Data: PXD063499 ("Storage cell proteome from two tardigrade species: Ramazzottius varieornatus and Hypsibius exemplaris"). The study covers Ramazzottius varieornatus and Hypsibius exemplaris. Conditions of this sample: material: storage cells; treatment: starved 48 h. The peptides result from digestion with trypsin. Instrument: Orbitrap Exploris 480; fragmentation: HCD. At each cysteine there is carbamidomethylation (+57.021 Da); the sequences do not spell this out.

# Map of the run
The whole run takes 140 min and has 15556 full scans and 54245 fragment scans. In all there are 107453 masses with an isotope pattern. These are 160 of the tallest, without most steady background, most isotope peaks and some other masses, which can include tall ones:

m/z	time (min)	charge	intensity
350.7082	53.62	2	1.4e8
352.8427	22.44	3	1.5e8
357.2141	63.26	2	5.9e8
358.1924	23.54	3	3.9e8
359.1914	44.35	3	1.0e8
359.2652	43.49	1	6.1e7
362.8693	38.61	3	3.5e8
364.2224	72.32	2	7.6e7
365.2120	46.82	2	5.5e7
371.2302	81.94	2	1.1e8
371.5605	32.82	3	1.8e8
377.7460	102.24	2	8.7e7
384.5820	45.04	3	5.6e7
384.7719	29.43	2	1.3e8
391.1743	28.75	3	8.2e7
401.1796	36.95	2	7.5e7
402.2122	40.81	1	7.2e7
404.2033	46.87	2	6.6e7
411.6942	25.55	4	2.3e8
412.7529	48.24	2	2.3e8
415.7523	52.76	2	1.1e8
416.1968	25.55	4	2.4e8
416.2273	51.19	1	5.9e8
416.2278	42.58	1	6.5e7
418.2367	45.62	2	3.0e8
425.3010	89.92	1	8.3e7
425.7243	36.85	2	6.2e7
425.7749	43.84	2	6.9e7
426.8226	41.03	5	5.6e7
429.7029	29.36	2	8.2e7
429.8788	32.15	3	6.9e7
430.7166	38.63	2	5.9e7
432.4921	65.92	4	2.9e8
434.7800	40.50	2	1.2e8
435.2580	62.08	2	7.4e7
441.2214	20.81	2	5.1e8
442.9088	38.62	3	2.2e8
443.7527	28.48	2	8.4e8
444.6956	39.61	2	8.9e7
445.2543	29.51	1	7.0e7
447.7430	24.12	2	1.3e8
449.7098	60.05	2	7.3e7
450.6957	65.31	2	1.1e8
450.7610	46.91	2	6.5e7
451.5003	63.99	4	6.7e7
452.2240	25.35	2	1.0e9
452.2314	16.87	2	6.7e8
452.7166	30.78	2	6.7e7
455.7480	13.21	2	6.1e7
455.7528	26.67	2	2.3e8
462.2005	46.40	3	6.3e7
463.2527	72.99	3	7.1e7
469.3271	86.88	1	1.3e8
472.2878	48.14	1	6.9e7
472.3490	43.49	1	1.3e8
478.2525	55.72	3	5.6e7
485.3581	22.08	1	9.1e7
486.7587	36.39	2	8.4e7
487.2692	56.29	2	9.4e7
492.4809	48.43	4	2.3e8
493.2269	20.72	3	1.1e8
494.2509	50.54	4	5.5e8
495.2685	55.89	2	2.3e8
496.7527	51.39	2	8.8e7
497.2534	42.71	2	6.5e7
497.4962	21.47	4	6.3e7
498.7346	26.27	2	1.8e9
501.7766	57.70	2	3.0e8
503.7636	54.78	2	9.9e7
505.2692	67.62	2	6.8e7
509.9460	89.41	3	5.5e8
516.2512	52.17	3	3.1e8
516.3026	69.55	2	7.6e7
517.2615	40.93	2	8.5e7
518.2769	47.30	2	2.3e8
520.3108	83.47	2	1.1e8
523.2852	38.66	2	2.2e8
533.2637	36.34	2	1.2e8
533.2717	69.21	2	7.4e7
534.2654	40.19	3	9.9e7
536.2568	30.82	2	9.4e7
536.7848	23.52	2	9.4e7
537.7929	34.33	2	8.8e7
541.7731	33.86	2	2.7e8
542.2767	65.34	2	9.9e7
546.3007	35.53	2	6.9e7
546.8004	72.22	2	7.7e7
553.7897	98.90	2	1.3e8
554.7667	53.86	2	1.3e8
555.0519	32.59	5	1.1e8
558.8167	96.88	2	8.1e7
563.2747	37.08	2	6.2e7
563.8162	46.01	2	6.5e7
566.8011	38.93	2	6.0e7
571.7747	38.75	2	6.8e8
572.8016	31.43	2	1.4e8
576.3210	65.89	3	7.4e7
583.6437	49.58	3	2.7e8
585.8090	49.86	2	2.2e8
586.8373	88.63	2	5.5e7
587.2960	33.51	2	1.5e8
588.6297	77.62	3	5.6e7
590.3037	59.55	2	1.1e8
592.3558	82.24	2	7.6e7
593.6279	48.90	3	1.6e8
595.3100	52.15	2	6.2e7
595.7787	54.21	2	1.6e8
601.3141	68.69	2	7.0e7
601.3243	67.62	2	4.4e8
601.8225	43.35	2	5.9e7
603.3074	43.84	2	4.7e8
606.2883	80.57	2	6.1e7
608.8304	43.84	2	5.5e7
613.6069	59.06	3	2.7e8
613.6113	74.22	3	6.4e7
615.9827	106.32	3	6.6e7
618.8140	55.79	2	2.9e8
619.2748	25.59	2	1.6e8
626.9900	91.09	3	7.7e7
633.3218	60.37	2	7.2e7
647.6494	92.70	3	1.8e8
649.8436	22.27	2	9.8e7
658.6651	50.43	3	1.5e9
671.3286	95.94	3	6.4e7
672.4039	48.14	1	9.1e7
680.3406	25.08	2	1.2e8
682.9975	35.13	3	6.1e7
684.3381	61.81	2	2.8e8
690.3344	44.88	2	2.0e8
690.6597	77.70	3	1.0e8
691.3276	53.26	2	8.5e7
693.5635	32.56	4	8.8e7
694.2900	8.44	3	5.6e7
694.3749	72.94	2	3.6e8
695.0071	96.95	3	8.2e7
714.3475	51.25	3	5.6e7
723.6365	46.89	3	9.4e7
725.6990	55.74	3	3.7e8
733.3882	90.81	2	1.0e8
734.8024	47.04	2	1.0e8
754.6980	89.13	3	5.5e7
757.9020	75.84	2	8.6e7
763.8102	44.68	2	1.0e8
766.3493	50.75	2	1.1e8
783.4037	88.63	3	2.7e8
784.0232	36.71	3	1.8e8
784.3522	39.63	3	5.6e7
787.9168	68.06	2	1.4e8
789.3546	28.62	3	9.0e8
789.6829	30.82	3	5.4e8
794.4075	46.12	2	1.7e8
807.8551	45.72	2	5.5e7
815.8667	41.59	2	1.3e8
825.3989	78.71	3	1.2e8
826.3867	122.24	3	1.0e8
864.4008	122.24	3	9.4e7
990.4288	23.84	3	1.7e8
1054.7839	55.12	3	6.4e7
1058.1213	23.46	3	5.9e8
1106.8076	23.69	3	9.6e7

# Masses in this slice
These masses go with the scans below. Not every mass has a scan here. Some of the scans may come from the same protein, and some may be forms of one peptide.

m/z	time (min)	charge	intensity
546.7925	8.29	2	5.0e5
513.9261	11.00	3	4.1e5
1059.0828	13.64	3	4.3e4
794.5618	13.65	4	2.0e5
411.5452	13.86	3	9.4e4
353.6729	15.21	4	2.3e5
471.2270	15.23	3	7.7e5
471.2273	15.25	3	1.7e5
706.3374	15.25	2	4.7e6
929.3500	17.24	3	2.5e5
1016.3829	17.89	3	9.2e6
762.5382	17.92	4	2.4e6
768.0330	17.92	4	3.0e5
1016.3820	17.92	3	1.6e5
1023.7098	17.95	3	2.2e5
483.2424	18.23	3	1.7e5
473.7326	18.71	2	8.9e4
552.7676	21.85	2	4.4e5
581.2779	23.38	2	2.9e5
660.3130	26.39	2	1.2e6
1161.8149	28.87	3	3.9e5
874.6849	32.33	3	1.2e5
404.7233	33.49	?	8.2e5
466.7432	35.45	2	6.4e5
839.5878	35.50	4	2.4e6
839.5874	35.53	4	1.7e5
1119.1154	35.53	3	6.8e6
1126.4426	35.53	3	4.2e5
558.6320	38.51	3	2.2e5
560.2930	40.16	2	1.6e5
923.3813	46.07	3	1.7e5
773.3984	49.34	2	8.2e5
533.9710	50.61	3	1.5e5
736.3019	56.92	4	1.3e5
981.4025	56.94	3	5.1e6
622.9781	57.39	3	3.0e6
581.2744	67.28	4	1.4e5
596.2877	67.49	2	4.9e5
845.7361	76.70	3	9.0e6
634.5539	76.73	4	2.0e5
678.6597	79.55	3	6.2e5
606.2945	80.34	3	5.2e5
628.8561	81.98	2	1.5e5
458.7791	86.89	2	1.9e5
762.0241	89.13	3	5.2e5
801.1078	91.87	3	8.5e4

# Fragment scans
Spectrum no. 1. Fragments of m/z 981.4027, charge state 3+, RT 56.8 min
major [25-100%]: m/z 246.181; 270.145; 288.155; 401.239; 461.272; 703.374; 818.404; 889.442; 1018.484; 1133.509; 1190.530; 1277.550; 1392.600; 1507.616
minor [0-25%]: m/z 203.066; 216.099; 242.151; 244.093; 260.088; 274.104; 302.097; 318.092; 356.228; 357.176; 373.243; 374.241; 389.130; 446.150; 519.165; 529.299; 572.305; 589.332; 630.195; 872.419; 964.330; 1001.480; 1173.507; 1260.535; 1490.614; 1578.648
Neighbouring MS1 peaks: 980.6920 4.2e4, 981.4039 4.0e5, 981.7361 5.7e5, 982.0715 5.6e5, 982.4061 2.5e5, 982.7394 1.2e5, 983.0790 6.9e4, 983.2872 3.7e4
Plausible peptides:
#1 SSILQDSDNSDDSADDSGDEADNQSQVK: confident
Fragment ions:
- y2, 246.181
- y3, 374.241
- y4, 461.272
- y5, 589.332
- y6, 703.374
- y7, 818.404
- y8, 889.442
- y9, 1018.484
- y10, 1133.509
- y11, 1190.530
- y12, 1277.550
- y13, 1392.600
- y14, 1507.616
- y15, 1578.648
- b3, 288.155
- b4, 401.239
- b5, 529.299
- y3-H2O, 356.228
- y5-NH3, 572.305
- y8-NH3, 872.419
- y11-NH3, 1173.507
- y12-NH3, 1260.535
- b3-H2O, 270.145
- a4, 373.243
- int(DS), 203.066
- int(QS), 216.099
- int(LQ), 242.151
- int(QD), 244.093
- int(DSG), 260.088
- int(DSA), 274.104
- int(ADD), 302.097
- int(DSD), 318.092
- int(LQD), 357.176
- int(DDSA), 389.130
- int(QDSD), 446.150

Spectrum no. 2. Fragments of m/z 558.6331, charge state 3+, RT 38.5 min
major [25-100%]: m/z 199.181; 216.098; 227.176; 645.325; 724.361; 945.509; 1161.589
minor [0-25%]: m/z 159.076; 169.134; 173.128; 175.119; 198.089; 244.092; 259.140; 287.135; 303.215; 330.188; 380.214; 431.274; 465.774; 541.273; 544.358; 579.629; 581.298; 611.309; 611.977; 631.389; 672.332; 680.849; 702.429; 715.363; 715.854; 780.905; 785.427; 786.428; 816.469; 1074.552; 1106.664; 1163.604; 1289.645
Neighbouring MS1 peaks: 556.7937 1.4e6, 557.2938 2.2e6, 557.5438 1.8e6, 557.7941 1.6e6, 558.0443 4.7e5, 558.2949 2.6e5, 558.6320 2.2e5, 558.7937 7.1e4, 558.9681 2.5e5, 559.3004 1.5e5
Plausible peptides:
#1 LLSAGASEENASIQRK: confident
Fragment ions:
- y2, 303.215
- y3, 431.274
- y4, 544.358
- y5, 631.389
- y6, 702.429
- y7, 816.469
- y8, 945.509
- y9, 1074.552
- y10, 1161.589
- y10^2, 581.298
- y12, 1289.645
- y12^2, 645.325
- y13^2, 680.849
- y14^2, 724.361
- y15^2, 780.905
- b2, 227.176
- y13-NH3^2, 672.332
- y14-H2O^2, 715.363
- y14-NH3^2, 715.854
- a2, 199.181
- int(SA), 159.076
- int(SAG-H2O), 198.089
- int(SAG), 216.098
- int(EN), 244.092
- int(SAGA), 287.135

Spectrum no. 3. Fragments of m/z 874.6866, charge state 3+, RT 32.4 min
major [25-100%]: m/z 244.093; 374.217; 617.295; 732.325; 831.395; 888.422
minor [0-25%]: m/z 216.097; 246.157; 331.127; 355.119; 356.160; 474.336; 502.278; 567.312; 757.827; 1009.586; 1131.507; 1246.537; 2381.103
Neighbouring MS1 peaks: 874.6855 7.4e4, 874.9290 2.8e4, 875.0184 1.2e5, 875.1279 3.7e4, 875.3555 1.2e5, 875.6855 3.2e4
Plausible peptides:
#1 SASQDQDQGEDQSDDQGVDDQQAR: probable
Fragment ions:
- y2, 246.157
- y3, 374.217
- y4, 502.278
- y5, 617.295
- y6, 732.325
- y7, 831.395
- y8, 888.422
- y10, 1131.507
- y11, 1246.537
- b4-H2O, 356.160
- int(SQ), 216.097
- int(QD), 244.093
- int(SQD), 331.127

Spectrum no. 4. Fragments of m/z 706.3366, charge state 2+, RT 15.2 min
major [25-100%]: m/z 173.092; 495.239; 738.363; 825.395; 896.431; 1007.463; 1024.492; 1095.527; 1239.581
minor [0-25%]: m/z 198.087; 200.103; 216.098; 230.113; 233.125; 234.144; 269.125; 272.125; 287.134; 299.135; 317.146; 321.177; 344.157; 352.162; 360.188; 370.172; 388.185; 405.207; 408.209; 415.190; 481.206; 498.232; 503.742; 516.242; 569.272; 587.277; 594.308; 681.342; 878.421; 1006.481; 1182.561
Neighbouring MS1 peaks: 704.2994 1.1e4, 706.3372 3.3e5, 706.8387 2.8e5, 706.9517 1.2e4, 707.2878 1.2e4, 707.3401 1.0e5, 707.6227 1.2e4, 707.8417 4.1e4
Plausible peptides:
#1 TAGSAQASGSVSSSSK: confident
Fragment ions:
- y2, 234.144
- y3, 321.177
- y4, 408.209
- y5, 495.239
- y6, 594.308
- y7, 681.342
- y8, 738.363
- y9, 825.395
- y10, 896.431
- y11, 1024.492
- y12, 1095.527
- y13, 1182.561
- y14, 1239.581
- b2, 173.092
- b3, 230.113
- b4, 317.146
- b5, 388.185
- b6, 516.242
- b7, 587.277
- y10-H2O, 878.421
- y11-H2O, 1006.481
- y11-NH3, 1007.463
- y11-H2O^2, 503.742
- b4-H2O, 299.135
- b5-H2O, 370.172
- b6-H2O, 498.232
- b7-H2O, 569.272
- a5, 360.188
- int(AGS-H2O), 198.087
- int(AQ), 200.103
- int(AGS), 216.098
- int(SAQ-H2O), 269.125
- int(SAQ), 287.134
- int(GSAQ), 344.157

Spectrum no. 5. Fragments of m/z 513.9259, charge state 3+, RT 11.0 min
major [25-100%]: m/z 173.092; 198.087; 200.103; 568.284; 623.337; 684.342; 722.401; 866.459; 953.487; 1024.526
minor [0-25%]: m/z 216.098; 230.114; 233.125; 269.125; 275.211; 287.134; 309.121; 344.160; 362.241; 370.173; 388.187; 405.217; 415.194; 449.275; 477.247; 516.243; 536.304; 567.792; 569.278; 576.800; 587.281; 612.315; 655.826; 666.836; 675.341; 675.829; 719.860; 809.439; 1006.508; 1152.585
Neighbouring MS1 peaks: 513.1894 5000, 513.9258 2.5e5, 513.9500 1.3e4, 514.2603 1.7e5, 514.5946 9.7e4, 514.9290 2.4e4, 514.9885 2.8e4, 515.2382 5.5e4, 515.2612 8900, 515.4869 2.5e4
Against scan 4, this peptide measures about 128.10 Da heavier. Shared peaks include that scan's b2, b3, b5, b6 and b7. Shifted by that mass: that scan's y2 to 362.241 (y3 here), y3 to 449.275 (y4 here), y4 to 536.304 (y5 here), y5 to 623.337 (y6 here), y6 to 722.401 (y7 here).
Plausible peptides:
#1 TAGSAQASGSVSSSSKK: confident
Fragment ions:
- y2, 275.211
- y3, 362.241
- y4, 449.275
- y5, 536.304
- y6, 623.337
- y7, 722.401
- y8, 809.439
- y8^2, 405.217
- y9, 866.459
- y10, 953.487
- y10^2, 477.247
- y11, 1024.526
- y12, 1152.585
- y12^2, 576.800
- y13^2, 612.315
- y14^2, 655.826
- y15^2, 684.342
- y16^2, 719.860
- b2, 173.092
- b3, 230.114
- b5, 388.187
- b6, 516.243
- b7, 587.281
- y11-H2O, 1006.508
- y12-H2O^2, 567.792
- y12-NH3^2, 568.284
- y15-H2O^2, 675.341
- y15-NH3^2, 675.829
- b5-H2O, 370.173
- int(AGS-H2O), 198.087
- int(AQ), 200.103
- int(AGS), 216.098
- int(SAQ-H2O), 269.125
- int(SAQ), 287.134
- int(GSAQ), 344.160

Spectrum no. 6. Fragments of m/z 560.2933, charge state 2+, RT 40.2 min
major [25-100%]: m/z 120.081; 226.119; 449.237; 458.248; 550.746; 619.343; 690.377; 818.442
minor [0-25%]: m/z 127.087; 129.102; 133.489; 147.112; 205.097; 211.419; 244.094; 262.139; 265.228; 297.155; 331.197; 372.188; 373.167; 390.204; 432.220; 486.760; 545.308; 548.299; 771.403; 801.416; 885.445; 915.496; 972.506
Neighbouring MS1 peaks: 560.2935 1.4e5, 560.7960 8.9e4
Plausible peptides:
#1 FGPQAAVSGSAK: confident
Fragment ions:
- y1, 147.112
- y5, 449.237
- y6, 548.299
- y7, 619.343
- y8, 690.377
- y9, 818.442
- y10, 915.496
- y10^2, 458.248
- y11, 972.506
- y11^2, 486.760
- b2, 205.097
- y1-H2O, 129.102
- y9-NH3, 801.416
- int(PQ), 226.119
- int(PQA), 297.155
- Imm-F, 120.081

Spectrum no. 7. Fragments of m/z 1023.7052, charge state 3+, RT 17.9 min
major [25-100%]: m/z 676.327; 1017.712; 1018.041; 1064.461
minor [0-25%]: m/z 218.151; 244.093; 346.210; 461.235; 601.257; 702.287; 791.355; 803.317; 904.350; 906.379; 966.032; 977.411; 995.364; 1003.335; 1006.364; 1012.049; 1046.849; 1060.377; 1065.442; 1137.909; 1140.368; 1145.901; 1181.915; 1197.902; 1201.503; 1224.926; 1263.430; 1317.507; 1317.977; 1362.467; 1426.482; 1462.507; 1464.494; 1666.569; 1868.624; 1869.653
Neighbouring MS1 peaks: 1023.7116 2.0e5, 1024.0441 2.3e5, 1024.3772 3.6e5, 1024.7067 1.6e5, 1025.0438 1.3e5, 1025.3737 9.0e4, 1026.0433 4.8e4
Plausible peptides:
#1 SSSSSGQSAGSDSDSDSDSDHSADDSQDQAK plus a sodium ion in place of a proton (+21.982 Da), site not determined: probable
Fragment ions:
- y2, 218.151
- y3, 346.210
- y4, 461.235
- y6, 676.327
- y7, 791.355
- y8, 906.379
- y9, 977.411
- y10, 1064.461
- y11, 1201.503
- y11^2, 601.257
- y13^2, 702.287
- y15^2, 803.317
- y17^2, 904.350
- y22^2, 1145.901
- y24^2, 1224.926
- y26^2, 1317.507
- b12, 1060.377
- b16, 1464.494
- b18, 1666.569
- b20, 1868.624
- b21^2, 1003.335
- b22^2, 1046.849
- b28^2, 1362.467
- b29^2, 1426.482
- b3-H2O, 244.093
- precursor-H2O^3, 1017.712
- precursor-NH3^3, 1018.041

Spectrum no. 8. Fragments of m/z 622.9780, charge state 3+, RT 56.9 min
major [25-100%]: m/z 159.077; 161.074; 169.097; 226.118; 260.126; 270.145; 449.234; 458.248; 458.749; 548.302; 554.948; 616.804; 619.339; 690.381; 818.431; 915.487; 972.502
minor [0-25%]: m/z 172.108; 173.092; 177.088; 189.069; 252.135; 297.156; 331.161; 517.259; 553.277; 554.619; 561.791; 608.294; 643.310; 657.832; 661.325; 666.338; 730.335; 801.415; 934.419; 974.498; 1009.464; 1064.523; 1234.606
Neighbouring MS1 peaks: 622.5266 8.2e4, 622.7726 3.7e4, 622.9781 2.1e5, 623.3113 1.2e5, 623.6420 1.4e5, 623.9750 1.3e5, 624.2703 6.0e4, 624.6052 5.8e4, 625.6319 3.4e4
Compared with scan 6, the neutral mass is about 747.34 Da heavier. The peaks in common include that scan's y5, y6, y7, y8, y9, y10, y10^2 and y11.
Plausible peptides:
#1 QSVSSATSFGPQAAVSGSAK: probable
Fragment ions:
- y5, 449.234
- y6, 548.302
- y7, 619.339
- y8, 690.381
- y9, 818.431
- y10, 915.487
- y10^2, 458.248
- y11, 972.502
- y4-NH3^2, 173.092
- y9-NH3, 801.415
- b3-H2O, 297.156
- b7-H2O, 643.310
- b8-H2O, 730.335
- b10-H2O, 934.419
- int(SAT), 260.126
- int(VSGS), 331.161

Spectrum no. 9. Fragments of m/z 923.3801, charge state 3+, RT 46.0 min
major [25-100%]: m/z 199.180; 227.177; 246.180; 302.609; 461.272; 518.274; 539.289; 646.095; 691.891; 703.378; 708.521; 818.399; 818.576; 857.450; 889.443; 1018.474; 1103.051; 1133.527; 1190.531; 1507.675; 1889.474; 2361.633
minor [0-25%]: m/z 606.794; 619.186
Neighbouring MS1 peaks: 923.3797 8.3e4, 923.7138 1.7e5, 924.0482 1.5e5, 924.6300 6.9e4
Against scan 1, the neutral mass is about 174.07 Da lighter. The peaks in common include scan 1's y2, y4, y6, y7, y8, y9, y10 and y11. Shifted by that mass: that scan's b4 to 227.177 (b2 here).
Plausible peptides:
#1 ILQDSDNSDDSADDSGDEADNQSQVK: probable
Fragment ions:
- y2, 246.180
- y4, 461.272
- y6, 703.378
- y7, 818.399
- y8, 889.443
- y9, 1018.474
- y10, 1133.527
- y11, 1190.531
- b2, 227.177
- b5-H2O, 539.289
- a2, 199.180

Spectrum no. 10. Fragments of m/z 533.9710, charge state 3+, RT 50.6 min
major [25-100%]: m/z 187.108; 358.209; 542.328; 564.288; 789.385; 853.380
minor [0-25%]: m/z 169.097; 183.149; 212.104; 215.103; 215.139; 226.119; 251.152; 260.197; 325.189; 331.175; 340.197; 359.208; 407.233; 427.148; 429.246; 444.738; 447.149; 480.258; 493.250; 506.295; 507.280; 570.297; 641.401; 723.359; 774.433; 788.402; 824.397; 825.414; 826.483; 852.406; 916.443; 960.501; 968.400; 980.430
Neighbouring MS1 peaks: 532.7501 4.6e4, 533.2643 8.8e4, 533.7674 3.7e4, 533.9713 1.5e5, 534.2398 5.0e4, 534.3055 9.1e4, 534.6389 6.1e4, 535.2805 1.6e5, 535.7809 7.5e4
Plausible peptides:
#1 IHNQAPINAVLAPNK: confident
Fragment ions:
- y3, 358.209
- y4, 429.246
- y5, 542.328
- y6, 641.401
- y8, 826.483
- b2, 251.152
- b4, 493.250
- b5, 564.288
- b6^2, 331.175
- b7, 774.433
- b8^2, 444.738
- b9^2, 480.258
- y3-H2O, 340.197
- int(PIN), 325.189

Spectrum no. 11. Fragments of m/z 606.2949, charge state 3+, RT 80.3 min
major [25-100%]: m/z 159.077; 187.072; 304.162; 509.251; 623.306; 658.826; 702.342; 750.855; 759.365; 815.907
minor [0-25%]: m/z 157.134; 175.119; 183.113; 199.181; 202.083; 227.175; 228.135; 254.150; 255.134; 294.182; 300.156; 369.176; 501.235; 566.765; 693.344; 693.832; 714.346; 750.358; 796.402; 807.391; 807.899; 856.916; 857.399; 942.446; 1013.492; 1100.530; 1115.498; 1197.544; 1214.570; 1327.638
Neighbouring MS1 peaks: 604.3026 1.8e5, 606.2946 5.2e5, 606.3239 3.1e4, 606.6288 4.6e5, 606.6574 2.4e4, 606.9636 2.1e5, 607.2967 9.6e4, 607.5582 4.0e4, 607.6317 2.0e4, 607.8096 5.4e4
Plausible peptides:
#1 DALNSALDEELARDER: confident
Fragment ions:
- y1, 175.119
- y2, 304.162
- y8^2, 509.251
- y9^2, 566.765
- y10^2, 623.306
- y11^2, 658.826
- y12^2, 702.342
- y13^2, 759.365
- y14^2, 815.907
- b2, 187.072
- b3, 300.156
- b5, 501.235
- y9-NH3, 1115.498
- y12-H2O^2, 693.344
- y12-NH3^2, 693.832
- y13-H2O^2, 750.358
- y13-NH3^2, 750.855
- y14-NH3^2, 807.391
- a2, 159.077
- int(NS), 202.083
- int(LN), 228.135
- y14-NH3^2 M+1, 807.899

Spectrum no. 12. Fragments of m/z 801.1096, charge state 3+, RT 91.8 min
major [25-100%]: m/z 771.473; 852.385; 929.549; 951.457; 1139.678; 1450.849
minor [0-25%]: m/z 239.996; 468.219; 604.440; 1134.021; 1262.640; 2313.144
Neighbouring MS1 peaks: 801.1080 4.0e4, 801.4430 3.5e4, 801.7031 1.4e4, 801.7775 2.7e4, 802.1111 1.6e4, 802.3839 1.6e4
Plausible peptides:
#1 HSEPSTVNVPTLPLSAPVVSTIR: possible
Fragment ions:
- y7, 771.473
- y9, 929.549
- y11, 1139.678
- b8, 852.385
- b9, 951.457
- b12, 1262.640

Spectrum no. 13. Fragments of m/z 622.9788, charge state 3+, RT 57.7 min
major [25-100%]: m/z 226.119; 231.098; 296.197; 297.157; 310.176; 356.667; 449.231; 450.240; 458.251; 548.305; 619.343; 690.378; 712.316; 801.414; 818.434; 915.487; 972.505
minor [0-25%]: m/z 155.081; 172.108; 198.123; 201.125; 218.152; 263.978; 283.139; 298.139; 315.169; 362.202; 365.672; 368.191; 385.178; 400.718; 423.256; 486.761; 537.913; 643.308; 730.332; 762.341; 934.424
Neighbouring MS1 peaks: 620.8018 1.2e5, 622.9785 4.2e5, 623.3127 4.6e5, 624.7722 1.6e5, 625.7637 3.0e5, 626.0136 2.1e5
The same precursor as scan 8. Shared peaks include that scan's y5, y6, y7, y8, y9, y10, y10^2 and y11.
Plausible peptides:
#1 QSVSSATSFGPQAAVSGSAK: confident
Fragment ions:
- y2, 218.152
- y4, 362.202
- y5, 449.231
- y6, 548.305
- y7, 619.343
- y7^2, 310.176
- y8, 690.378
- y9, 818.434
- y10, 915.487
- y10^2, 458.251
- y11, 972.505
- y11^2, 486.761
- b3, 315.169
- y2-NH3, 201.125
- y9-NH3, 801.414
- y9-H2O^2, 400.718
- b3-H2O, 297.157
- b3-NH3, 298.139
- b4-NH3, 385.178
- b7-H2O, 643.308
- b8-H2O, 730.332
- b10-H2O, 934.424
- int(GP), 155.081
- int(PQ-CO), 198.123
- int(PQ), 226.119
- int(GPQ), 283.139
- int(PQAA), 368.191

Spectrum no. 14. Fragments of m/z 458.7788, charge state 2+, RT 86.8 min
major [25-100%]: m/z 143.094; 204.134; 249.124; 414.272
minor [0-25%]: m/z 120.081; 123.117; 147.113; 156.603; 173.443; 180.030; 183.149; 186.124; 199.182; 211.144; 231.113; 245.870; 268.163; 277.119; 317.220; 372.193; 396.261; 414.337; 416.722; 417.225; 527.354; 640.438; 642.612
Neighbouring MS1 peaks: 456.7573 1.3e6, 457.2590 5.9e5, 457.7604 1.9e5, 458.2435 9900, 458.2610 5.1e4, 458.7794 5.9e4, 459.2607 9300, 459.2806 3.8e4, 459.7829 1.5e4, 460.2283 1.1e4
Plausible peptides:
#1 EFLIPIGK: confident
Fragment ions:
- y1, 147.113
- y2, 204.134
- y3, 317.220
- y4, 414.272
- y5, 527.354
- y6, 640.438
- b2, 277.119
- y2-H2O, 186.124
- y4-H2O, 396.261
- b3-H2O, 372.193
- a2, 249.124
- int(IP-CO), 183.149
- int(IP), 211.144
- Imm-F, 120.081

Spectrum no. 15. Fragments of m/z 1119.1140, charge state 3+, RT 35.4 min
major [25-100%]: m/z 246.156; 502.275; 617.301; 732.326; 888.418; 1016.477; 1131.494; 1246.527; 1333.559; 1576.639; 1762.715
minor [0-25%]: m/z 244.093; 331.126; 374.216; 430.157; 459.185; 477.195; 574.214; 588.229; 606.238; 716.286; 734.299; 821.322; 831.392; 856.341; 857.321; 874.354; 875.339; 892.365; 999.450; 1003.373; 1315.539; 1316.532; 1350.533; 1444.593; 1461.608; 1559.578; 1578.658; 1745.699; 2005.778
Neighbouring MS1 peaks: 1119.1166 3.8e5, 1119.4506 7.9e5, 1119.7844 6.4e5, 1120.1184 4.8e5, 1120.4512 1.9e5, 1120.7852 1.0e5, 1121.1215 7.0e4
Against scan 3, the neutral mass is about 733.28 Da heavier. The peaks in common include scan 3's y3, y4, y5, y6, y7, y8, y10 and y11.
Plausible peptides:
#1 SSSSQEQSASQDQDQGEDQSDDQGVDDQQAR: confident
Fragment ions:
- y2, 246.156
- y3, 374.216
- y4, 502.275
- y5, 617.301
- y6, 732.326
- y7, 831.392
- y8, 888.418
- y9, 1016.477
- y10, 1131.494
- y11, 1246.527
- y12, 1333.559
- y13, 1461.608
- y14, 1576.639
- y16, 1762.715
- y18, 2005.778
- b5, 477.195
- b6, 606.238
- b7, 734.299
- b8, 821.322
- b9, 892.365
- b13, 1350.533
- y9-NH3, 999.450
- y12-H2O, 1315.539
- y12-NH3, 1316.532
- y13-NH3, 1444.593
- y16-NH3, 1745.699
- b3-H2O, 244.093
- b4-H2O, 331.126
- b5-H2O, 459.185
- b6-H2O, 588.229
- b7-H2O, 716.286
- b9-H2O, 874.354
- b9-NH3, 875.339
- int(DQGE), 430.157

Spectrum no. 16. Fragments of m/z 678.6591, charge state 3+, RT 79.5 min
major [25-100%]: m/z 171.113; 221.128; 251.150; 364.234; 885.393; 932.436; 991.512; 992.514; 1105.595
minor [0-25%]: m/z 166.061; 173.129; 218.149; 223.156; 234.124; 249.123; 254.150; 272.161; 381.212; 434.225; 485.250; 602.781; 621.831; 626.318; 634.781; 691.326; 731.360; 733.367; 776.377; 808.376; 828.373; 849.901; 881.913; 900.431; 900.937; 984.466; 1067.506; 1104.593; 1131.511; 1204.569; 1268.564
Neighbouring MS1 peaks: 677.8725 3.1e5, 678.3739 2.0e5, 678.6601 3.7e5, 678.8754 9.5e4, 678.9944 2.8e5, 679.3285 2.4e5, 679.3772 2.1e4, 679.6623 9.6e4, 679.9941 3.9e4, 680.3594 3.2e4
Plausible peptides:
#1 AVTFSFIHM[+15.9949]VGSDGSTYAK: confident
Fragment ions:
- y2, 218.149
- y3, 381.212
- y6, 626.318
- y8, 828.373
- y9, 885.393
- y10, 984.466
- y11, 1131.511
- y12, 1268.564
- y12^2, 634.781
- y13^2, 691.326
- y15^2, 808.376
- y16^2, 881.913
- y17^2, 932.436
- b2, 171.113
- b3, 272.161
- y11-CH4SO, 1067.506
- y12-CH4SO, 1204.569
- y12-CH4SO^2, 602.781
- y15-CH4SO^2, 776.377
- y17-CH4SO^2, 900.431
- b3-H2O, 254.150
- int(SFIH), 485.250
- y17-CH4SO^2 M+1, 900.937

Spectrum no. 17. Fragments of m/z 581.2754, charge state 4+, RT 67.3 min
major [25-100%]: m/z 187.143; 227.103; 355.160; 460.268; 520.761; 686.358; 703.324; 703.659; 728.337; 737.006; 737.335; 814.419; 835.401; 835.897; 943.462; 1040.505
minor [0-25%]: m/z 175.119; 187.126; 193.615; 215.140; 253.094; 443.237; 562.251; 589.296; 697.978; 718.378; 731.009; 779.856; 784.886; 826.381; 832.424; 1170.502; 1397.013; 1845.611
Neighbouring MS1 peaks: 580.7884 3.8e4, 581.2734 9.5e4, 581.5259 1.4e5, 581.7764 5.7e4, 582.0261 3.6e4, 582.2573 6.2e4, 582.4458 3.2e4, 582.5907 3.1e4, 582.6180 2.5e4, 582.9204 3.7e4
Plausible peptides:
#1 LTADN[+0.9840]HTLYDHPEQPEVWR: probable
Fragment ions:
- y1, 175.119
- y3, 460.268
- y5, 686.358
- y6, 814.419
- y7, 943.462
- y8, 1040.505
- y8^2, 520.761
- y9^2, 589.296
- y11^2, 728.337
- y12^2, 784.886
- y13^2, 835.401
- y17^3, 703.324
- y18^3, 737.006
- b2, 215.140
- y3-NH3, 443.237
- a2, 187.143
- int(PE), 227.103
- int(N[+0.9840]H), 253.094
- int(PEQ), 355.160
- y17^3 M+1, 703.659
- y18^3 M+1, 737.335
- y13^2 M+1, 835.897

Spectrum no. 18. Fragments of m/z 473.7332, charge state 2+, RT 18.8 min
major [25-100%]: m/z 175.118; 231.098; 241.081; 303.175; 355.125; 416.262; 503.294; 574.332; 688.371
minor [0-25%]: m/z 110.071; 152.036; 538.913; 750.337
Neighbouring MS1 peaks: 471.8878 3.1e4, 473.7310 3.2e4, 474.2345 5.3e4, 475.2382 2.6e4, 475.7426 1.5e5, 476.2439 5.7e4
Plausible peptides:
#1 EENASIQR: confident
Fragment ions:
- y1, 175.118
- y2, 303.175
- y3, 416.262
- y4, 503.294
- y5, 574.332
- y6, 688.371
- b2-H2O, 241.081
- b3-H2O, 355.125
- a2, 231.098

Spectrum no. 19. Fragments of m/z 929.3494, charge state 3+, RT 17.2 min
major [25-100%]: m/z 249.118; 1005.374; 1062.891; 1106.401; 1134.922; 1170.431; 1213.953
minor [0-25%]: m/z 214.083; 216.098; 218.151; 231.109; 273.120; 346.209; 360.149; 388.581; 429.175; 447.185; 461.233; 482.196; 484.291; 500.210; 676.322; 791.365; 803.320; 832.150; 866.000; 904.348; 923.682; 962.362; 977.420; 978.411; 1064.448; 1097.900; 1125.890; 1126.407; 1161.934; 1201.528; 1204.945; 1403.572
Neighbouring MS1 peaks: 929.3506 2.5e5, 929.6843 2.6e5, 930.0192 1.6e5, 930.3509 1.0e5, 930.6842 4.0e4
Against scan 7, this peptide measures about 283.07 Da lighter. Recurring here: that scan's y4, y6, y7, y9, y10, y11, y15^2 and y17^2.
Plausible peptides:
#1 SSGQSAGSDSDSDSDSDHSADDSQDQAK: confident
Fragment ions:
- y2, 218.151
- y3, 346.209
- y4, 461.233
- y6, 676.322
- y7, 791.365
- y9, 977.420
- y10, 1064.448
- y11, 1201.528
- y13, 1403.572
- y15^2, 803.320
- y17^2, 904.348
- y19^2, 1005.374
- y20^2, 1062.891
- y21^2, 1106.401
- y22^2, 1134.922
- y23^2, 1170.431
- y24^2, 1213.953
- b4, 360.149
- b5, 447.185
- y21-NH3^2, 1097.900
- y22-NH3^2, 1126.407
- y23-NH3^2, 1161.934
- y24-H2O^2, 1204.945
- b3-H2O, 214.083
- b5-H2O, 429.175
- b6-H2O, 500.210
- precursor-NH3^3, 923.682
- int(QS), 216.098
- int(SGQ), 273.120

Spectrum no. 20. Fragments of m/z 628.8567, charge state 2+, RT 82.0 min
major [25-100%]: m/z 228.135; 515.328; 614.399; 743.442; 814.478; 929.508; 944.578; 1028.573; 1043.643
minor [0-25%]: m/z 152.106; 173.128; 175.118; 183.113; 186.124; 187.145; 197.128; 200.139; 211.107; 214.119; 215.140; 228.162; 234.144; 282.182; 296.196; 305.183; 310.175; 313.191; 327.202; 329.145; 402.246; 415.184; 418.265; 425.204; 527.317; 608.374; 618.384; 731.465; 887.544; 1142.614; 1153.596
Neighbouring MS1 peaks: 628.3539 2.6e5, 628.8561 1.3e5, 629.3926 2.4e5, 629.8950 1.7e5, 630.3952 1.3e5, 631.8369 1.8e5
Plausible peptides:
#1 LNVDAEVINLR via the M+1 peak: confident
Fragment ions:
- y1, 175.118
- y3, 402.246
- y4, 515.328
- y5, 614.399
- y6, 743.442
- y7, 814.478
- y8, 929.508
- y9, 1028.573
- y10, 1142.614
- b2, 228.135
- b3, 327.202
- b2-NH3, 211.107
- b3-NH3, 310.175
- b4-NH3, 425.204
- a2, 200.139
- int(NV-CO), 186.124
- int(NV), 214.119
- int(NVD), 329.145
- int(VDAE), 415.184

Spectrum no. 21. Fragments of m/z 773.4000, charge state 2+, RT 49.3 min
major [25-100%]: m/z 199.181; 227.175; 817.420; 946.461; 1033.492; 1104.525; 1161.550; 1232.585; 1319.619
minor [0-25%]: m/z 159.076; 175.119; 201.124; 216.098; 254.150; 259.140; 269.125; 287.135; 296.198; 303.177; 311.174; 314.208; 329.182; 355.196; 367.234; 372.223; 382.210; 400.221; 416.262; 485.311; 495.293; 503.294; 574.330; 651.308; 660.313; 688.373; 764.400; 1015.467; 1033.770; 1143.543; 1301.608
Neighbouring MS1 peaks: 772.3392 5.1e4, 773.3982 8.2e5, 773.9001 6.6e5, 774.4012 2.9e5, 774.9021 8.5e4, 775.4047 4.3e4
Compared with scan 2, this peptide measures about 128.09 Da lighter. The peaks in common include scan 2's b2. Shifted by that mass: scan 2's y2 to 175.119 (y1 here), y3 to 303.177 (y2 here), y4 to 416.262 (y3 here), y5 to 503.294 (y4 here), y6 to 574.330 (y5 here).
Plausible peptides:
#1 LLSAGASEENASIQR: confident
Fragment ions:
- y1, 175.119
- y2, 303.177
- y3, 416.262
- y4, 503.294
- y5, 574.330
- y6, 688.373
- y7, 817.420
- y8, 946.461
- y9, 1033.492
- y10, 1104.525
- y11, 1161.550
- y12, 1232.585
- y13, 1319.619
- y13^2, 660.313
- b2, 227.175
- b3, 314.208
- y11-H2O, 1143.543
- y13-H2O, 1301.608
- y13-H2O^2, 651.308
- b3-H2O, 296.198
- b4-H2O, 367.234
- b6-H2O, 495.293
- a2, 199.181
- int(SA), 159.076
- int(LS), 201.124
- int(SAG), 216.098
- int(SAGA), 287.135
- int(SIQ), 329.182
- int(ASIQ), 400.221

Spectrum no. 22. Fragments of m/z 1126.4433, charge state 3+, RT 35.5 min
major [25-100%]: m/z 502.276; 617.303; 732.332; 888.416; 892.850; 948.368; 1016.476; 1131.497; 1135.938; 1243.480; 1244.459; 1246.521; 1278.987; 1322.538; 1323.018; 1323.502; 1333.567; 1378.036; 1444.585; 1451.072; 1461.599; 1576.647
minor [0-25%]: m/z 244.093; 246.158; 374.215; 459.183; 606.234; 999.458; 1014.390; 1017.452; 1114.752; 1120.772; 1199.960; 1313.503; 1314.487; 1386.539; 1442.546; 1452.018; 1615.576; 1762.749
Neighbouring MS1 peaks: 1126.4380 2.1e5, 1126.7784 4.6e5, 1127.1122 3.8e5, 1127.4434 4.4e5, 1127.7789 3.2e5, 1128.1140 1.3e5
Compared with scan 15, this peptide measures about 21.99 Da heavier. Shared peaks include that scan's y6, y8, y9, y10, y11, y12, y13 and y14.
Plausible peptides:
#1 SSSSQEQSASQDQDQGEDQSDDQGVDDQQAR + a sodium ion in place of a proton (+21.982 Da) (site open): probable
Fragment ions:
- y2, 246.158
- y3, 374.215
- y4, 502.276
- y5, 617.303
- y6, 732.332
- y8, 888.416
- y9, 1016.476
- y10, 1131.497
- y11, 1246.521
- y12, 1333.567
- y13, 1461.599
- y14, 1576.647
- y16^2, 892.850
- y18^2, 1014.390
- y20^2, 1135.938
- y21^2, 1199.960
- y22^2, 1243.480
- y23^2, 1278.987
- y24^2, 1322.538
- y25^2, 1386.539
- y26^2, 1451.072
- b6, 606.234
- y9-NH3, 999.458
- y13-NH3, 1444.585
- y17-NH3^2, 948.368
- y24-H2O^2, 1313.503
- y25-NH3^2, 1378.036
- y26-NH3^2, 1442.546
- b3-H2O, 244.093
- b5-H2O, 459.183
- precursor-NH3^3, 1120.772

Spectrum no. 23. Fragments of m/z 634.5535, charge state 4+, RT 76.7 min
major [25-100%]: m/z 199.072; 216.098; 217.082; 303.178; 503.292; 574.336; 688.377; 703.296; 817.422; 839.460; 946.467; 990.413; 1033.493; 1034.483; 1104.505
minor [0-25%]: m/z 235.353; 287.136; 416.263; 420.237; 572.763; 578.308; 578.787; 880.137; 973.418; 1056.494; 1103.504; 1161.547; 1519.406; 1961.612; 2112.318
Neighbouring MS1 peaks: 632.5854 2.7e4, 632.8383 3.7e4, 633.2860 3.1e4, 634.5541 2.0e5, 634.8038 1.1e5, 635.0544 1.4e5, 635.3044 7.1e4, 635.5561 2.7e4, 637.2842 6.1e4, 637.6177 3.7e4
Against scan 21, the neutral mass is about 989.40 Da heavier. Recurring here: scan 21's y3, y4, y5, y6, y7, y8, y9 and y11.
Plausible peptides:
#1 AASSGSNQASELLSAGASEENASIQR: probable
Fragment ions:
- y2, 303.178
- y3, 416.263
- y4, 503.292
- y5, 574.336
- y6, 688.377
- y7, 817.422
- y8, 946.467
- y9, 1033.493
- y11, 1161.547
- b8, 703.296
- b11, 990.413
- b12, 1103.504
- y11-NH3^2, 572.763
- int(SE-H2O), 199.072
- int(SAG), 216.098
- int(SE), 217.082
- int(QAS), 287.136
- b12 M+1, 1104.505

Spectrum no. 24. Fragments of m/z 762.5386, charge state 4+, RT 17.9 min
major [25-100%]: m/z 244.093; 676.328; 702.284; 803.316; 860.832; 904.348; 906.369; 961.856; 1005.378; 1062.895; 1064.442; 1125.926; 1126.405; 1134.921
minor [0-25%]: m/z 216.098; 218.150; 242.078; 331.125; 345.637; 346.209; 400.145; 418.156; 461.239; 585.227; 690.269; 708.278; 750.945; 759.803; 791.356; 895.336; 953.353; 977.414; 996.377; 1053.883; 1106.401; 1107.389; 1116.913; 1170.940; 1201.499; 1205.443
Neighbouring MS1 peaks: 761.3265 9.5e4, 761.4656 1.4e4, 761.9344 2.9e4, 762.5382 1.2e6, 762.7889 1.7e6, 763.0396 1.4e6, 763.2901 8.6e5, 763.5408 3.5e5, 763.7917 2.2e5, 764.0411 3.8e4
Against scan 7, the neutral mass is about 21.97 Da lighter. Recurring here: scan 7's y7, y8, y9, y10, y11, y13^2, y15^2 and y17^2. Shifted by that mass, divided by the ion's charge: that scan's y22^2 to 1134.921.
Plausible peptides:
#1 SSSSSGQSAGSDSDSDSDSDHSADDSQDQAK: confident
Fragment ions:
- y2, 218.150
- y3, 346.209
- y4, 461.239
- y6, 676.328
- y7, 791.356
- y8, 906.369
- y9, 977.414
- y10, 1064.442
- y11, 1201.499
- y13^2, 702.284
- y14^2, 759.803
- y15^2, 803.316
- y16^2, 860.832
- y17^2, 904.348
- y18^2, 961.856
- y19^2, 1005.378
- y20^2, 1062.895
- y21^2, 1106.401
- y22^2, 1134.921
- b8, 708.278
- y17-H2O^2, 895.336
- y18-NH3^2, 953.353
- y19-H2O^2, 996.377
- y20-H2O^2, 1053.883
- y22-H2O^2, 1125.926
- y22-NH3^2, 1126.405
- y24-NH3^2, 1205.443
- b3-H2O, 244.093
- b4-H2O, 331.125
- b5-H2O, 418.156
- b8-H2O, 690.269
- int(QS), 216.098

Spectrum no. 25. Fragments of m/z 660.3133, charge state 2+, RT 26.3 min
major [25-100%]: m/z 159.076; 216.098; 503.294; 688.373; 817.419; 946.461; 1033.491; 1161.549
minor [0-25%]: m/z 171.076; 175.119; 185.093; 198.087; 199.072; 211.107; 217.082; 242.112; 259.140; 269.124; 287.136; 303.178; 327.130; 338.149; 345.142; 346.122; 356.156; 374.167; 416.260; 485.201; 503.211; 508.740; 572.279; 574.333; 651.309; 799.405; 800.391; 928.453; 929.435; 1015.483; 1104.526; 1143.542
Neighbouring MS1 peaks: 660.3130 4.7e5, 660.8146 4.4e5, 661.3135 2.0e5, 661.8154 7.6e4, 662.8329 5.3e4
Against scan 21, this peptide measures about 226.17 Da lighter. Shared peaks include scan 21's y4, y5, y6, y7, y8, y9, y10 and y11.
Plausible peptides:
#1 SAGASEENASIQR: confident
Fragment ions:
- y1, 175.119
- y2, 303.178
- y3, 416.260
- y4, 503.294
- y5, 574.333
- y6, 688.373
- y7, 817.419
- y8, 946.461
- y9, 1033.491
- y10, 1104.526
- y11, 1161.549
- b2, 159.076
- b3, 216.098
- b4, 287.136
- b5, 374.167
- b6, 503.211
- y7-H2O, 799.405
- y7-NH3, 800.391
- y8-H2O, 928.453
- y8-NH3, 929.435
- y9-H2O, 1015.483
- y9-NH3^2, 508.740
- y11-H2O, 1143.542
- y11-H2O^2, 572.279
- b3-H2O, 198.087
- b4-H2O, 269.124
- b5-H2O, 356.156
- b6-H2O, 485.201
- a4, 259.140
- precursor-H2O^2, 651.309
- int(SE-H2O), 199.072
- int(SE), 217.082
- int(GASE), 345.142
- int(SEE), 346.122

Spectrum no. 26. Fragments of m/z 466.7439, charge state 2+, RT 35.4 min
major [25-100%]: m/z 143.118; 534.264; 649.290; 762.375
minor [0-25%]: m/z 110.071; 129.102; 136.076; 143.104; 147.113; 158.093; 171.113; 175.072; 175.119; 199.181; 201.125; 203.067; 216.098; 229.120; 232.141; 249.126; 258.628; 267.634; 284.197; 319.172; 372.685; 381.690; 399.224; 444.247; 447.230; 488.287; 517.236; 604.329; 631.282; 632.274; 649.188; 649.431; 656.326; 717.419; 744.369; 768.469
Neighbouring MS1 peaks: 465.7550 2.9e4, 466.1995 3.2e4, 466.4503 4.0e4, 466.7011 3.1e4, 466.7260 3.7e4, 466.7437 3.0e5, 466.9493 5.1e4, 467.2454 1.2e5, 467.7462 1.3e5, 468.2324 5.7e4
Plausible peptides:
#1 GLIDSQSGR: confident
Fragment ions:
- y1, 175.119
- y2, 232.141
- y3, 319.172
- y4, 447.230
- y5, 534.264
- y5^2, 267.634
- y6, 649.290
- y7, 762.375
- y7^2, 381.690
- b2, 171.113
- b3, 284.197
- b4, 399.224
- y1-NH3, 158.093
- y5-NH3, 517.236
- y5-H2O^2, 258.628
- y6-H2O, 631.282
- y7-H2O, 744.369
- y7-H2O^2, 372.685
- a2, 143.118
- int(DS-CO), 175.072
- int(ID-CO), 201.125
- int(DS), 203.067
- int(SQ), 216.098
- int(ID), 229.120

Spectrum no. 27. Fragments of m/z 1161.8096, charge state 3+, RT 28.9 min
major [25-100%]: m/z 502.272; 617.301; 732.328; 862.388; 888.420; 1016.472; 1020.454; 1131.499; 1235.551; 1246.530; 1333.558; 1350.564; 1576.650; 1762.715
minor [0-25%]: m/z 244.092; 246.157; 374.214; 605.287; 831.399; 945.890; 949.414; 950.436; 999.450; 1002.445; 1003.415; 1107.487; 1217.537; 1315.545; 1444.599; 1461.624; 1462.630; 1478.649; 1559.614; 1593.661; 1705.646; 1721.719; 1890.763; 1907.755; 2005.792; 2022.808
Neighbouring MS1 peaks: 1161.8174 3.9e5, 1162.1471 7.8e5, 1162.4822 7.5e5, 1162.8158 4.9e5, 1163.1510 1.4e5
Against scan 15, the neutral mass is about 128.09 Da heavier. Recurring here: that scan's y9, y10, y11, y12, y13, y14, y16 and y18. Moved by the same mass: scan 15's b5 to 605.287 (b6 here), b7 to 862.388 (b8 here), b8 to 949.414 (b9 here), b9 to 1020.454 (b10 here), b13 to 1478.649 (b14 here).
Plausible peptides:
#1 KSSSSQEQSASQDQDQGEDQSDDQGVDDQQAR: confident
Fragment ions:
- y2, 246.157
- y3, 374.214
- y4, 502.272
- y5, 617.301
- y6, 732.328
- y7, 831.399
- y8, 888.420
- y9, 1016.472
- y10, 1131.499
- y11, 1246.530
- y12, 1333.558
- y13, 1461.624
- y14, 1576.650
- y16, 1762.715
- y17, 1890.763
- y17^2, 945.890
- y18, 2005.792
- y18^2, 1003.415
- b6, 605.287
- b8, 862.388
- b9, 949.414
- b10, 1020.454
- b11, 1107.487
- b12, 1235.551
- b13, 1350.564
- b14, 1478.649
- b15, 1593.661
- b16, 1721.719
- b18, 1907.755
- b19, 2022.808
- y9-NH3, 999.450
- y12-H2O, 1315.545
- y13-NH3, 1444.599
- y14-NH3, 1559.614
- b10-H2O, 1002.445
- b12-H2O, 1217.537
- int(QD), 244.092
- y13 M+1, 1462.630

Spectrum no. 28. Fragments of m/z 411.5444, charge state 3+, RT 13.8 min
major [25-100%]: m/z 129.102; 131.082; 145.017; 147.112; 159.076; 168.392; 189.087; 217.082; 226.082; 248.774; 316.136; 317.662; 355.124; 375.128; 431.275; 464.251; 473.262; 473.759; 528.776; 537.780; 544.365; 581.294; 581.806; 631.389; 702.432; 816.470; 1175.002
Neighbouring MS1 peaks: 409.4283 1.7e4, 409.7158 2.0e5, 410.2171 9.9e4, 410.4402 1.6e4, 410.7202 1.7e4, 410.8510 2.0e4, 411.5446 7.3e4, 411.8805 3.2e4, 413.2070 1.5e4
Compared with scan 2, this peptide measures about 441.27 Da lighter. The peaks in common include that scan's y3, y4, y5, y6, y7 and y10^2.
Plausible peptides:
#1 ASEENASIQRK: confident
Fragment ions:
- y1, 147.112
- y3, 431.275
- y4, 544.365
- y5, 631.389
- y6, 702.432
- y7, 816.470
- y8^2, 473.262
- y9^2, 537.780
- y10^2, 581.294
- b2, 159.076
- y1-H2O, 129.102
- y8-H2O^2, 464.251
- y9-H2O^2, 528.776
- a2, 131.082
- int(SE-CO), 189.087
- int(SE), 217.082
- y8^2 M+1, 473.759

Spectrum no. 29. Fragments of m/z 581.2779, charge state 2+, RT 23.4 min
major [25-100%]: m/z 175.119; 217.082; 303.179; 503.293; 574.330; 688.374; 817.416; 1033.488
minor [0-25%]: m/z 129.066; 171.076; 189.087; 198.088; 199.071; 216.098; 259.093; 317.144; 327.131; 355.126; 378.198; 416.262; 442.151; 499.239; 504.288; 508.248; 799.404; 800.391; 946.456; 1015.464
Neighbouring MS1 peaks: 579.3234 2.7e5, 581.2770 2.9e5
Compared with scan 25, the neutral mass is about 158.07 Da lighter. Recurring here: that scan's y2, y3, y4, y5, y6, y7, y8 and y9. Moved by the same mass: that scan's b4 to 129.066 (b2 here), b5 to 216.098 (b3 here).
Plausible peptides:
#1 GASEENASIQR: confident
Fragment ions:
- y1, 175.119
- y2, 303.179
- y3, 416.262
- y4, 503.293
- y5, 574.330
- y6, 688.374
- y7, 817.416
- y8, 946.456
- y9, 1033.488
- b2, 129.066
- b3, 216.098
- y7-H2O, 799.404
- y7-NH3, 800.391
- y9-H2O^2, 508.248
- b3-H2O, 198.088
- b4-H2O, 327.131
- int(SE-CO), 189.087
- int(SE-H2O), 199.071
- int(SE), 217.082
- int(EE), 259.093

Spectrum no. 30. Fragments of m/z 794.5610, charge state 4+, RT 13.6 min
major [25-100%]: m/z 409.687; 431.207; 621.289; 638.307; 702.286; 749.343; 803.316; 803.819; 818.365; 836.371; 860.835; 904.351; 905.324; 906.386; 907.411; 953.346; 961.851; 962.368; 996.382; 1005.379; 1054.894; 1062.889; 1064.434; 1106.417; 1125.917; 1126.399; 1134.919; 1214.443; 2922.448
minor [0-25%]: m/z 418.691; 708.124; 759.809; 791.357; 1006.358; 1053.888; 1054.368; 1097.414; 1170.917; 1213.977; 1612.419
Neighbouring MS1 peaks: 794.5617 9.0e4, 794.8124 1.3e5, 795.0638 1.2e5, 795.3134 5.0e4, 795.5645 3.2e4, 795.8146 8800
Compared with scan 24, this peptide measures about 128.09 Da heavier. Shared peaks include that scan's y15^2, y16^2, y17^2, y18^2, y19^2, y20^2, y21^2 and y22^2. Shifted by that mass: that scan's b8 to 836.371 (b9 here).
Plausible peptides:
#1 KSSSSSGQSAGSDSDSDSDSDHSADDSQDQAK: confident
Fragment ions:
- y7, 791.357
- y8, 906.386
- y10, 1064.434
- y13^2, 702.286
- y14^2, 759.809
- y15^2, 803.316
- y16^2, 860.835
- y17^2, 904.351
- y18^2, 961.851
- y19^2, 1005.379
- y20^2, 1062.889
- y21^2, 1106.417
- y22^2, 1134.919
- b7, 621.289
- b8, 749.343
- b9, 836.371
- b9^2, 418.691
- b10, 907.411
- y18-NH3^2, 953.346
- y19-H2O^2, 996.382
- y20-H2O^2, 1053.888
- y20-NH3^2, 1054.368
- y21-H2O^2, 1097.414
- y22-H2O^2, 1125.917
- y22-NH3^2, 1126.399
- b9-H2O, 818.365
- b9-H2O^2, 409.687
- y15^2 M+1, 803.819

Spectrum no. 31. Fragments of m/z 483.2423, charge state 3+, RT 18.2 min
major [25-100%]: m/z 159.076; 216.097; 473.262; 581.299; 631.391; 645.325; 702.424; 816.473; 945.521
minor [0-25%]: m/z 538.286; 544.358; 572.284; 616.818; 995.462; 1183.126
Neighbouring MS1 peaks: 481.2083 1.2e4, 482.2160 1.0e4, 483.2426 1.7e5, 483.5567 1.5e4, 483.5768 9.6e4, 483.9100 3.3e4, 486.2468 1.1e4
Against scan 25, the neutral mass is about 128.09 Da heavier. The peaks in common include scan 25's b2 and b3. Shifted by that mass: that scan's y3 to 544.358 (y4 here), y4 to 631.391 (y5 here), y5 to 702.424 (y6 here), y6 to 816.473 (y7 here), y7 to 945.521 (y8 here).
Plausible peptides:
#1 SAGASEENASIQRK: confident
Fragment ions:
- y4, 544.358
- y5, 631.391
- y6, 702.424
- y7, 816.473
- y8, 945.521
- y8^2, 473.262
- y10^2, 581.299
- y11^2, 616.818
- y12^2, 645.325
- b2, 159.076
- b3, 216.097

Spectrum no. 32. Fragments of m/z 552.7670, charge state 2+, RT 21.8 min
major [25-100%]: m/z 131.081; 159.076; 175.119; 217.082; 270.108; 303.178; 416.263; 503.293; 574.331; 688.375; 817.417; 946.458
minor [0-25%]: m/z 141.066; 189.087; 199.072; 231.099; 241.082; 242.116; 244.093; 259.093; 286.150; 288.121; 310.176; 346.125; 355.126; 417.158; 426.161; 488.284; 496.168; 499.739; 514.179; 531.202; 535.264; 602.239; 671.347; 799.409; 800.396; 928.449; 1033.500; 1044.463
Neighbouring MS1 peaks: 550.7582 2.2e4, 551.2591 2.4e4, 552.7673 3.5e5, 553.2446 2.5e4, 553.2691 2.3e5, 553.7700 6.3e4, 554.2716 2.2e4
Relative to scan 29, the neutral mass is about 57.02 Da lighter. Recurring here: that scan's y2, y3, y4, y5, y6, y7, y8 and y9. Shifted by that mass: that scan's b3 to 159.076 (b2 here).
Plausible peptides:
#1 ASEENASIQR: confident
Fragment ions:
- y1, 175.119
- y2, 303.178
- y3, 416.263
- y4, 503.293
- y5, 574.331
- y6, 688.375
- y7, 817.417
- y8, 946.458
- y9, 1033.500
- b2, 159.076
- b3, 288.121
- b4, 417.158
- b5, 531.202
- b6, 602.239
- y2-NH3, 286.150
- y6-NH3, 671.347
- y7-H2O, 799.409
- y7-NH3, 800.396
- y8-H2O, 928.449
- b2-H2O, 141.066
- b3-H2O, 270.108
- b5-NH3, 514.179
- a2, 131.081
- int(SE-CO), 189.087
- int(SE-H2O), 199.072
- int(SE), 217.082
- int(EE-CO), 231.099
- int(EE-H2O), 241.082
- int(EN), 244.093
- int(EE), 259.093
- int(SEE), 346.125

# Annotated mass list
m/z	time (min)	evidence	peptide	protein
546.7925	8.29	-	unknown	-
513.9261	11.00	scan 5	TAGSAQASGSVSSSSKK	UPAR/Ly6 domain-containing protein (A0A1D1W1V6)
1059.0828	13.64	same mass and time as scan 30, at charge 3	KSSSSSGQSAGSDSDSDSDSDHSADDSQDQAK	UPAR/Ly6 domain-containing protein (A0A1D1W1V6)
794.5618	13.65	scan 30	KSSSSSGQSAGSDSDSDSDSDHSADDSQDQAK	UPAR/Ly6 domain-containing protein (A0A1D1W1V6)
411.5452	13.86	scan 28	ASEENASIQRK	UPAR/Ly6 domain-containing protein (A0A1D1W1V6)
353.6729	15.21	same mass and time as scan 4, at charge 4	TAGSAQASGSVSSSSK	UPAR/Ly6 domain-containing protein (A0A1D1W1V6)
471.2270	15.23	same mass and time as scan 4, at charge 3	TAGSAQASGSVSSSSK	UPAR/Ly6 domain-containing protein (A0A1D1W1V6)
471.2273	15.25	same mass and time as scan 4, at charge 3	TAGSAQASGSVSSSSK	UPAR/Ly6 domain-containing protein (A0A1D1W1V6)
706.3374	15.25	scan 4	TAGSAQASGSVSSSSK	UPAR/Ly6 domain-containing protein (A0A1D1W1V6)
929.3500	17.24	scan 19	SSGQSAGSDSDSDSDSDHSADDSQDQAK	UPAR/Ly6 domain-containing protein (A0A1D1W1V6)
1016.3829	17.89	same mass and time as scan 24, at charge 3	SSSSSGQSAGSDSDSDSDSDHSADDSQDQAK	UPAR/Ly6 domain-containing protein (A0A1D1W1V6)
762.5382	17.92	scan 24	SSSSSGQSAGSDSDSDSDSDHSADDSQDQAK	UPAR/Ly6 domain-containing protein (A0A1D1W1V6)
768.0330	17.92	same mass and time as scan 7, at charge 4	SSSSSGQSAGSDSDSDSDSDHSADDSQDQAK plus a sodium ion in place of a proton (+21.982 Da), site not determined	UPAR/Ly6 domain-containing protein (A0A1D1W1V6)
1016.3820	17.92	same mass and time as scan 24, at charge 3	SSSSSGQSAGSDSDSDSDSDHSADDSQDQAK	UPAR/Ly6 domain-containing protein (A0A1D1W1V6)
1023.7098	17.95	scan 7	SSSSSGQSAGSDSDSDSDSDHSADDSQDQAK with a sodium ion in place of a proton (+21.982 Da); the site is not settled	UPAR/Ly6 domain-containing protein (A0A1D1W1V6)
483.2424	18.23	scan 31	SAGASEENASIQRK	UPAR/Ly6 domain-containing protein (A0A1D1W1V6)
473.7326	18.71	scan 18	EENASIQR	UPAR/Ly6 domain-containing protein (A0A1D1W1V6)
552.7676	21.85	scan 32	ASEENASIQR	UPAR/Ly6 domain-containing protein (A0A1D1W1V6)
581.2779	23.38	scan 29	GASEENASIQR	UPAR/Ly6 domain-containing protein (A0A1D1W1V6)
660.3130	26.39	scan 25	SAGASEENASIQR	UPAR/Ly6 domain-containing protein (A0A1D1W1V6)
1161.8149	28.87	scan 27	KSSSSQEQSASQDQDQGEDQSDDQGVDDQQAR	UPAR/Ly6 domain-containing protein (A0A1D1W1V6)
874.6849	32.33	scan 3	SASQDQDQGEDQSDDQGVDDQQAR	UPAR/Ly6 domain-containing protein (A0A1D1W1V6)
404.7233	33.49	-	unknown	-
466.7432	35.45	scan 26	GLIDSQSGR	Sema domain-containing protein (A0A1D1W242)
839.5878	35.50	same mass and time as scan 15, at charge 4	SSSSQEQSASQDQDQGEDQSDDQGVDDQQAR	UPAR/Ly6 domain-containing protein (A0A1D1W1V6)
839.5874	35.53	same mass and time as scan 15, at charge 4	SSSSQEQSASQDQDQGEDQSDDQGVDDQQAR	UPAR/Ly6 domain-containing protein (A0A1D1W1V6)
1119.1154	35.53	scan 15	SSSSQEQSASQDQDQGEDQSDDQGVDDQQAR	UPAR/Ly6 domain-containing protein (A0A1D1W1V6)
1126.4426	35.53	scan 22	SSSSQEQSASQDQDQGEDQSDDQGVDDQQAR plus a sodium ion in place of a proton (+21.982 Da), site not determined	UPAR/Ly6 domain-containing protein (A0A1D1W1V6)
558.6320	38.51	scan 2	LLSAGASEENASIQRK	UPAR/Ly6 domain-containing protein (A0A1D1W1V6)
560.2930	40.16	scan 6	FGPQAAVSGSAK	UPAR/Ly6 domain-containing protein (A0A1D1W1V6)
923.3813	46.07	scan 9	ILQDSDNSDDSADDSGDEADNQSQVK	UPAR/Ly6 domain-containing protein (A0A1D1W1V6)
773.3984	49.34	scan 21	LLSAGASEENASIQR	UPAR/Ly6 domain-containing protein (A0A1D1W1V6)
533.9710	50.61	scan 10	IHNQAPINAVLAPNK	Sema domain-containing protein (A0A1D1W242)
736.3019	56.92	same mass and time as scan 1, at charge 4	SSILQDSDNSDDSADDSGDEADNQSQVK	UPAR/Ly6 domain-containing protein (A0A1D1W1V6)
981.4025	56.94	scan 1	SSILQDSDNSDDSADDSGDEADNQSQVK	UPAR/Ly6 domain-containing protein (A0A1D1W1V6)
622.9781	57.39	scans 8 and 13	QSVSSATSFGPQAAVSGSAK	UPAR/Ly6 domain-containing protein (A0A1D1W1V6)
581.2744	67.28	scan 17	LTADN[+0.9840]HTLYDHPEQPEVWR	Sema domain-containing protein (A0A1D1W242)
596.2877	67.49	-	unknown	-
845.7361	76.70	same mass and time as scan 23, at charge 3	AASSGSNQASELLSAGASEENASIQR	UPAR/Ly6 domain-containing protein (A0A1D1W1V6)
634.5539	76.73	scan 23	AASSGSNQASELLSAGASEENASIQR	UPAR/Ly6 domain-containing protein (A0A1D1W1V6)
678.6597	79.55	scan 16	AVTFSFIHM[+15.9949]VGSDGSTYAK	Sema domain-containing protein (A0A1D1W242)
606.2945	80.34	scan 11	DALNSALDEELARDER	Pyruvate dehydrogenase E1 component subunit beta (A0A1D1UUL6)
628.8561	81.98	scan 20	LNVDAEVINLR via the M+1 peak	Pyruvate dehydrogenase E1 component subunit beta (A0A1D1UUL6)
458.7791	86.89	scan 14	EFLIPIGK	Pyruvate dehydrogenase E1 component subunit beta (A0A1D1UUL6)
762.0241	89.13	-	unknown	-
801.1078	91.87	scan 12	HSEPSTVNVPTLPLSAPVVSTIR (uncertain)	Sema domain-containing protein (A0A1D1W242), if the peptide is right

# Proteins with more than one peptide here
- Scans 1, 2, 3, 4, 5, 6, 7, 8, 9, 13, 15, 18, 19, 21, 22, 23, 24, 25, 27, 28, 29, 30, 31 and 32: 21 peptides of UPAR/Ly6 domain-containing protein (RvY_17108-1, A0A1D1W1V6). These scans cover residues 426-457, 460-479, 495-526, 560-586 and 590-634 of its 724 residues.
- Scans 10, 16, 17 and 26: 4 peptides of Sema domain-containing protein (RvY_17172-1, A0A1D1W242). These scans cover residues 155-173, 328-336, 383-397 and 546-564 of its 1104 residues. Scan 12 may belong here too.
- Scans 11, 14 and 20: 3 peptides of Pyruvate dehydrogenase E1 component subunit beta (RvY_05319-1, A0A1D1UUL6). These scans cover residues 46-61, 229-236 and 268-278 of its 371 residues.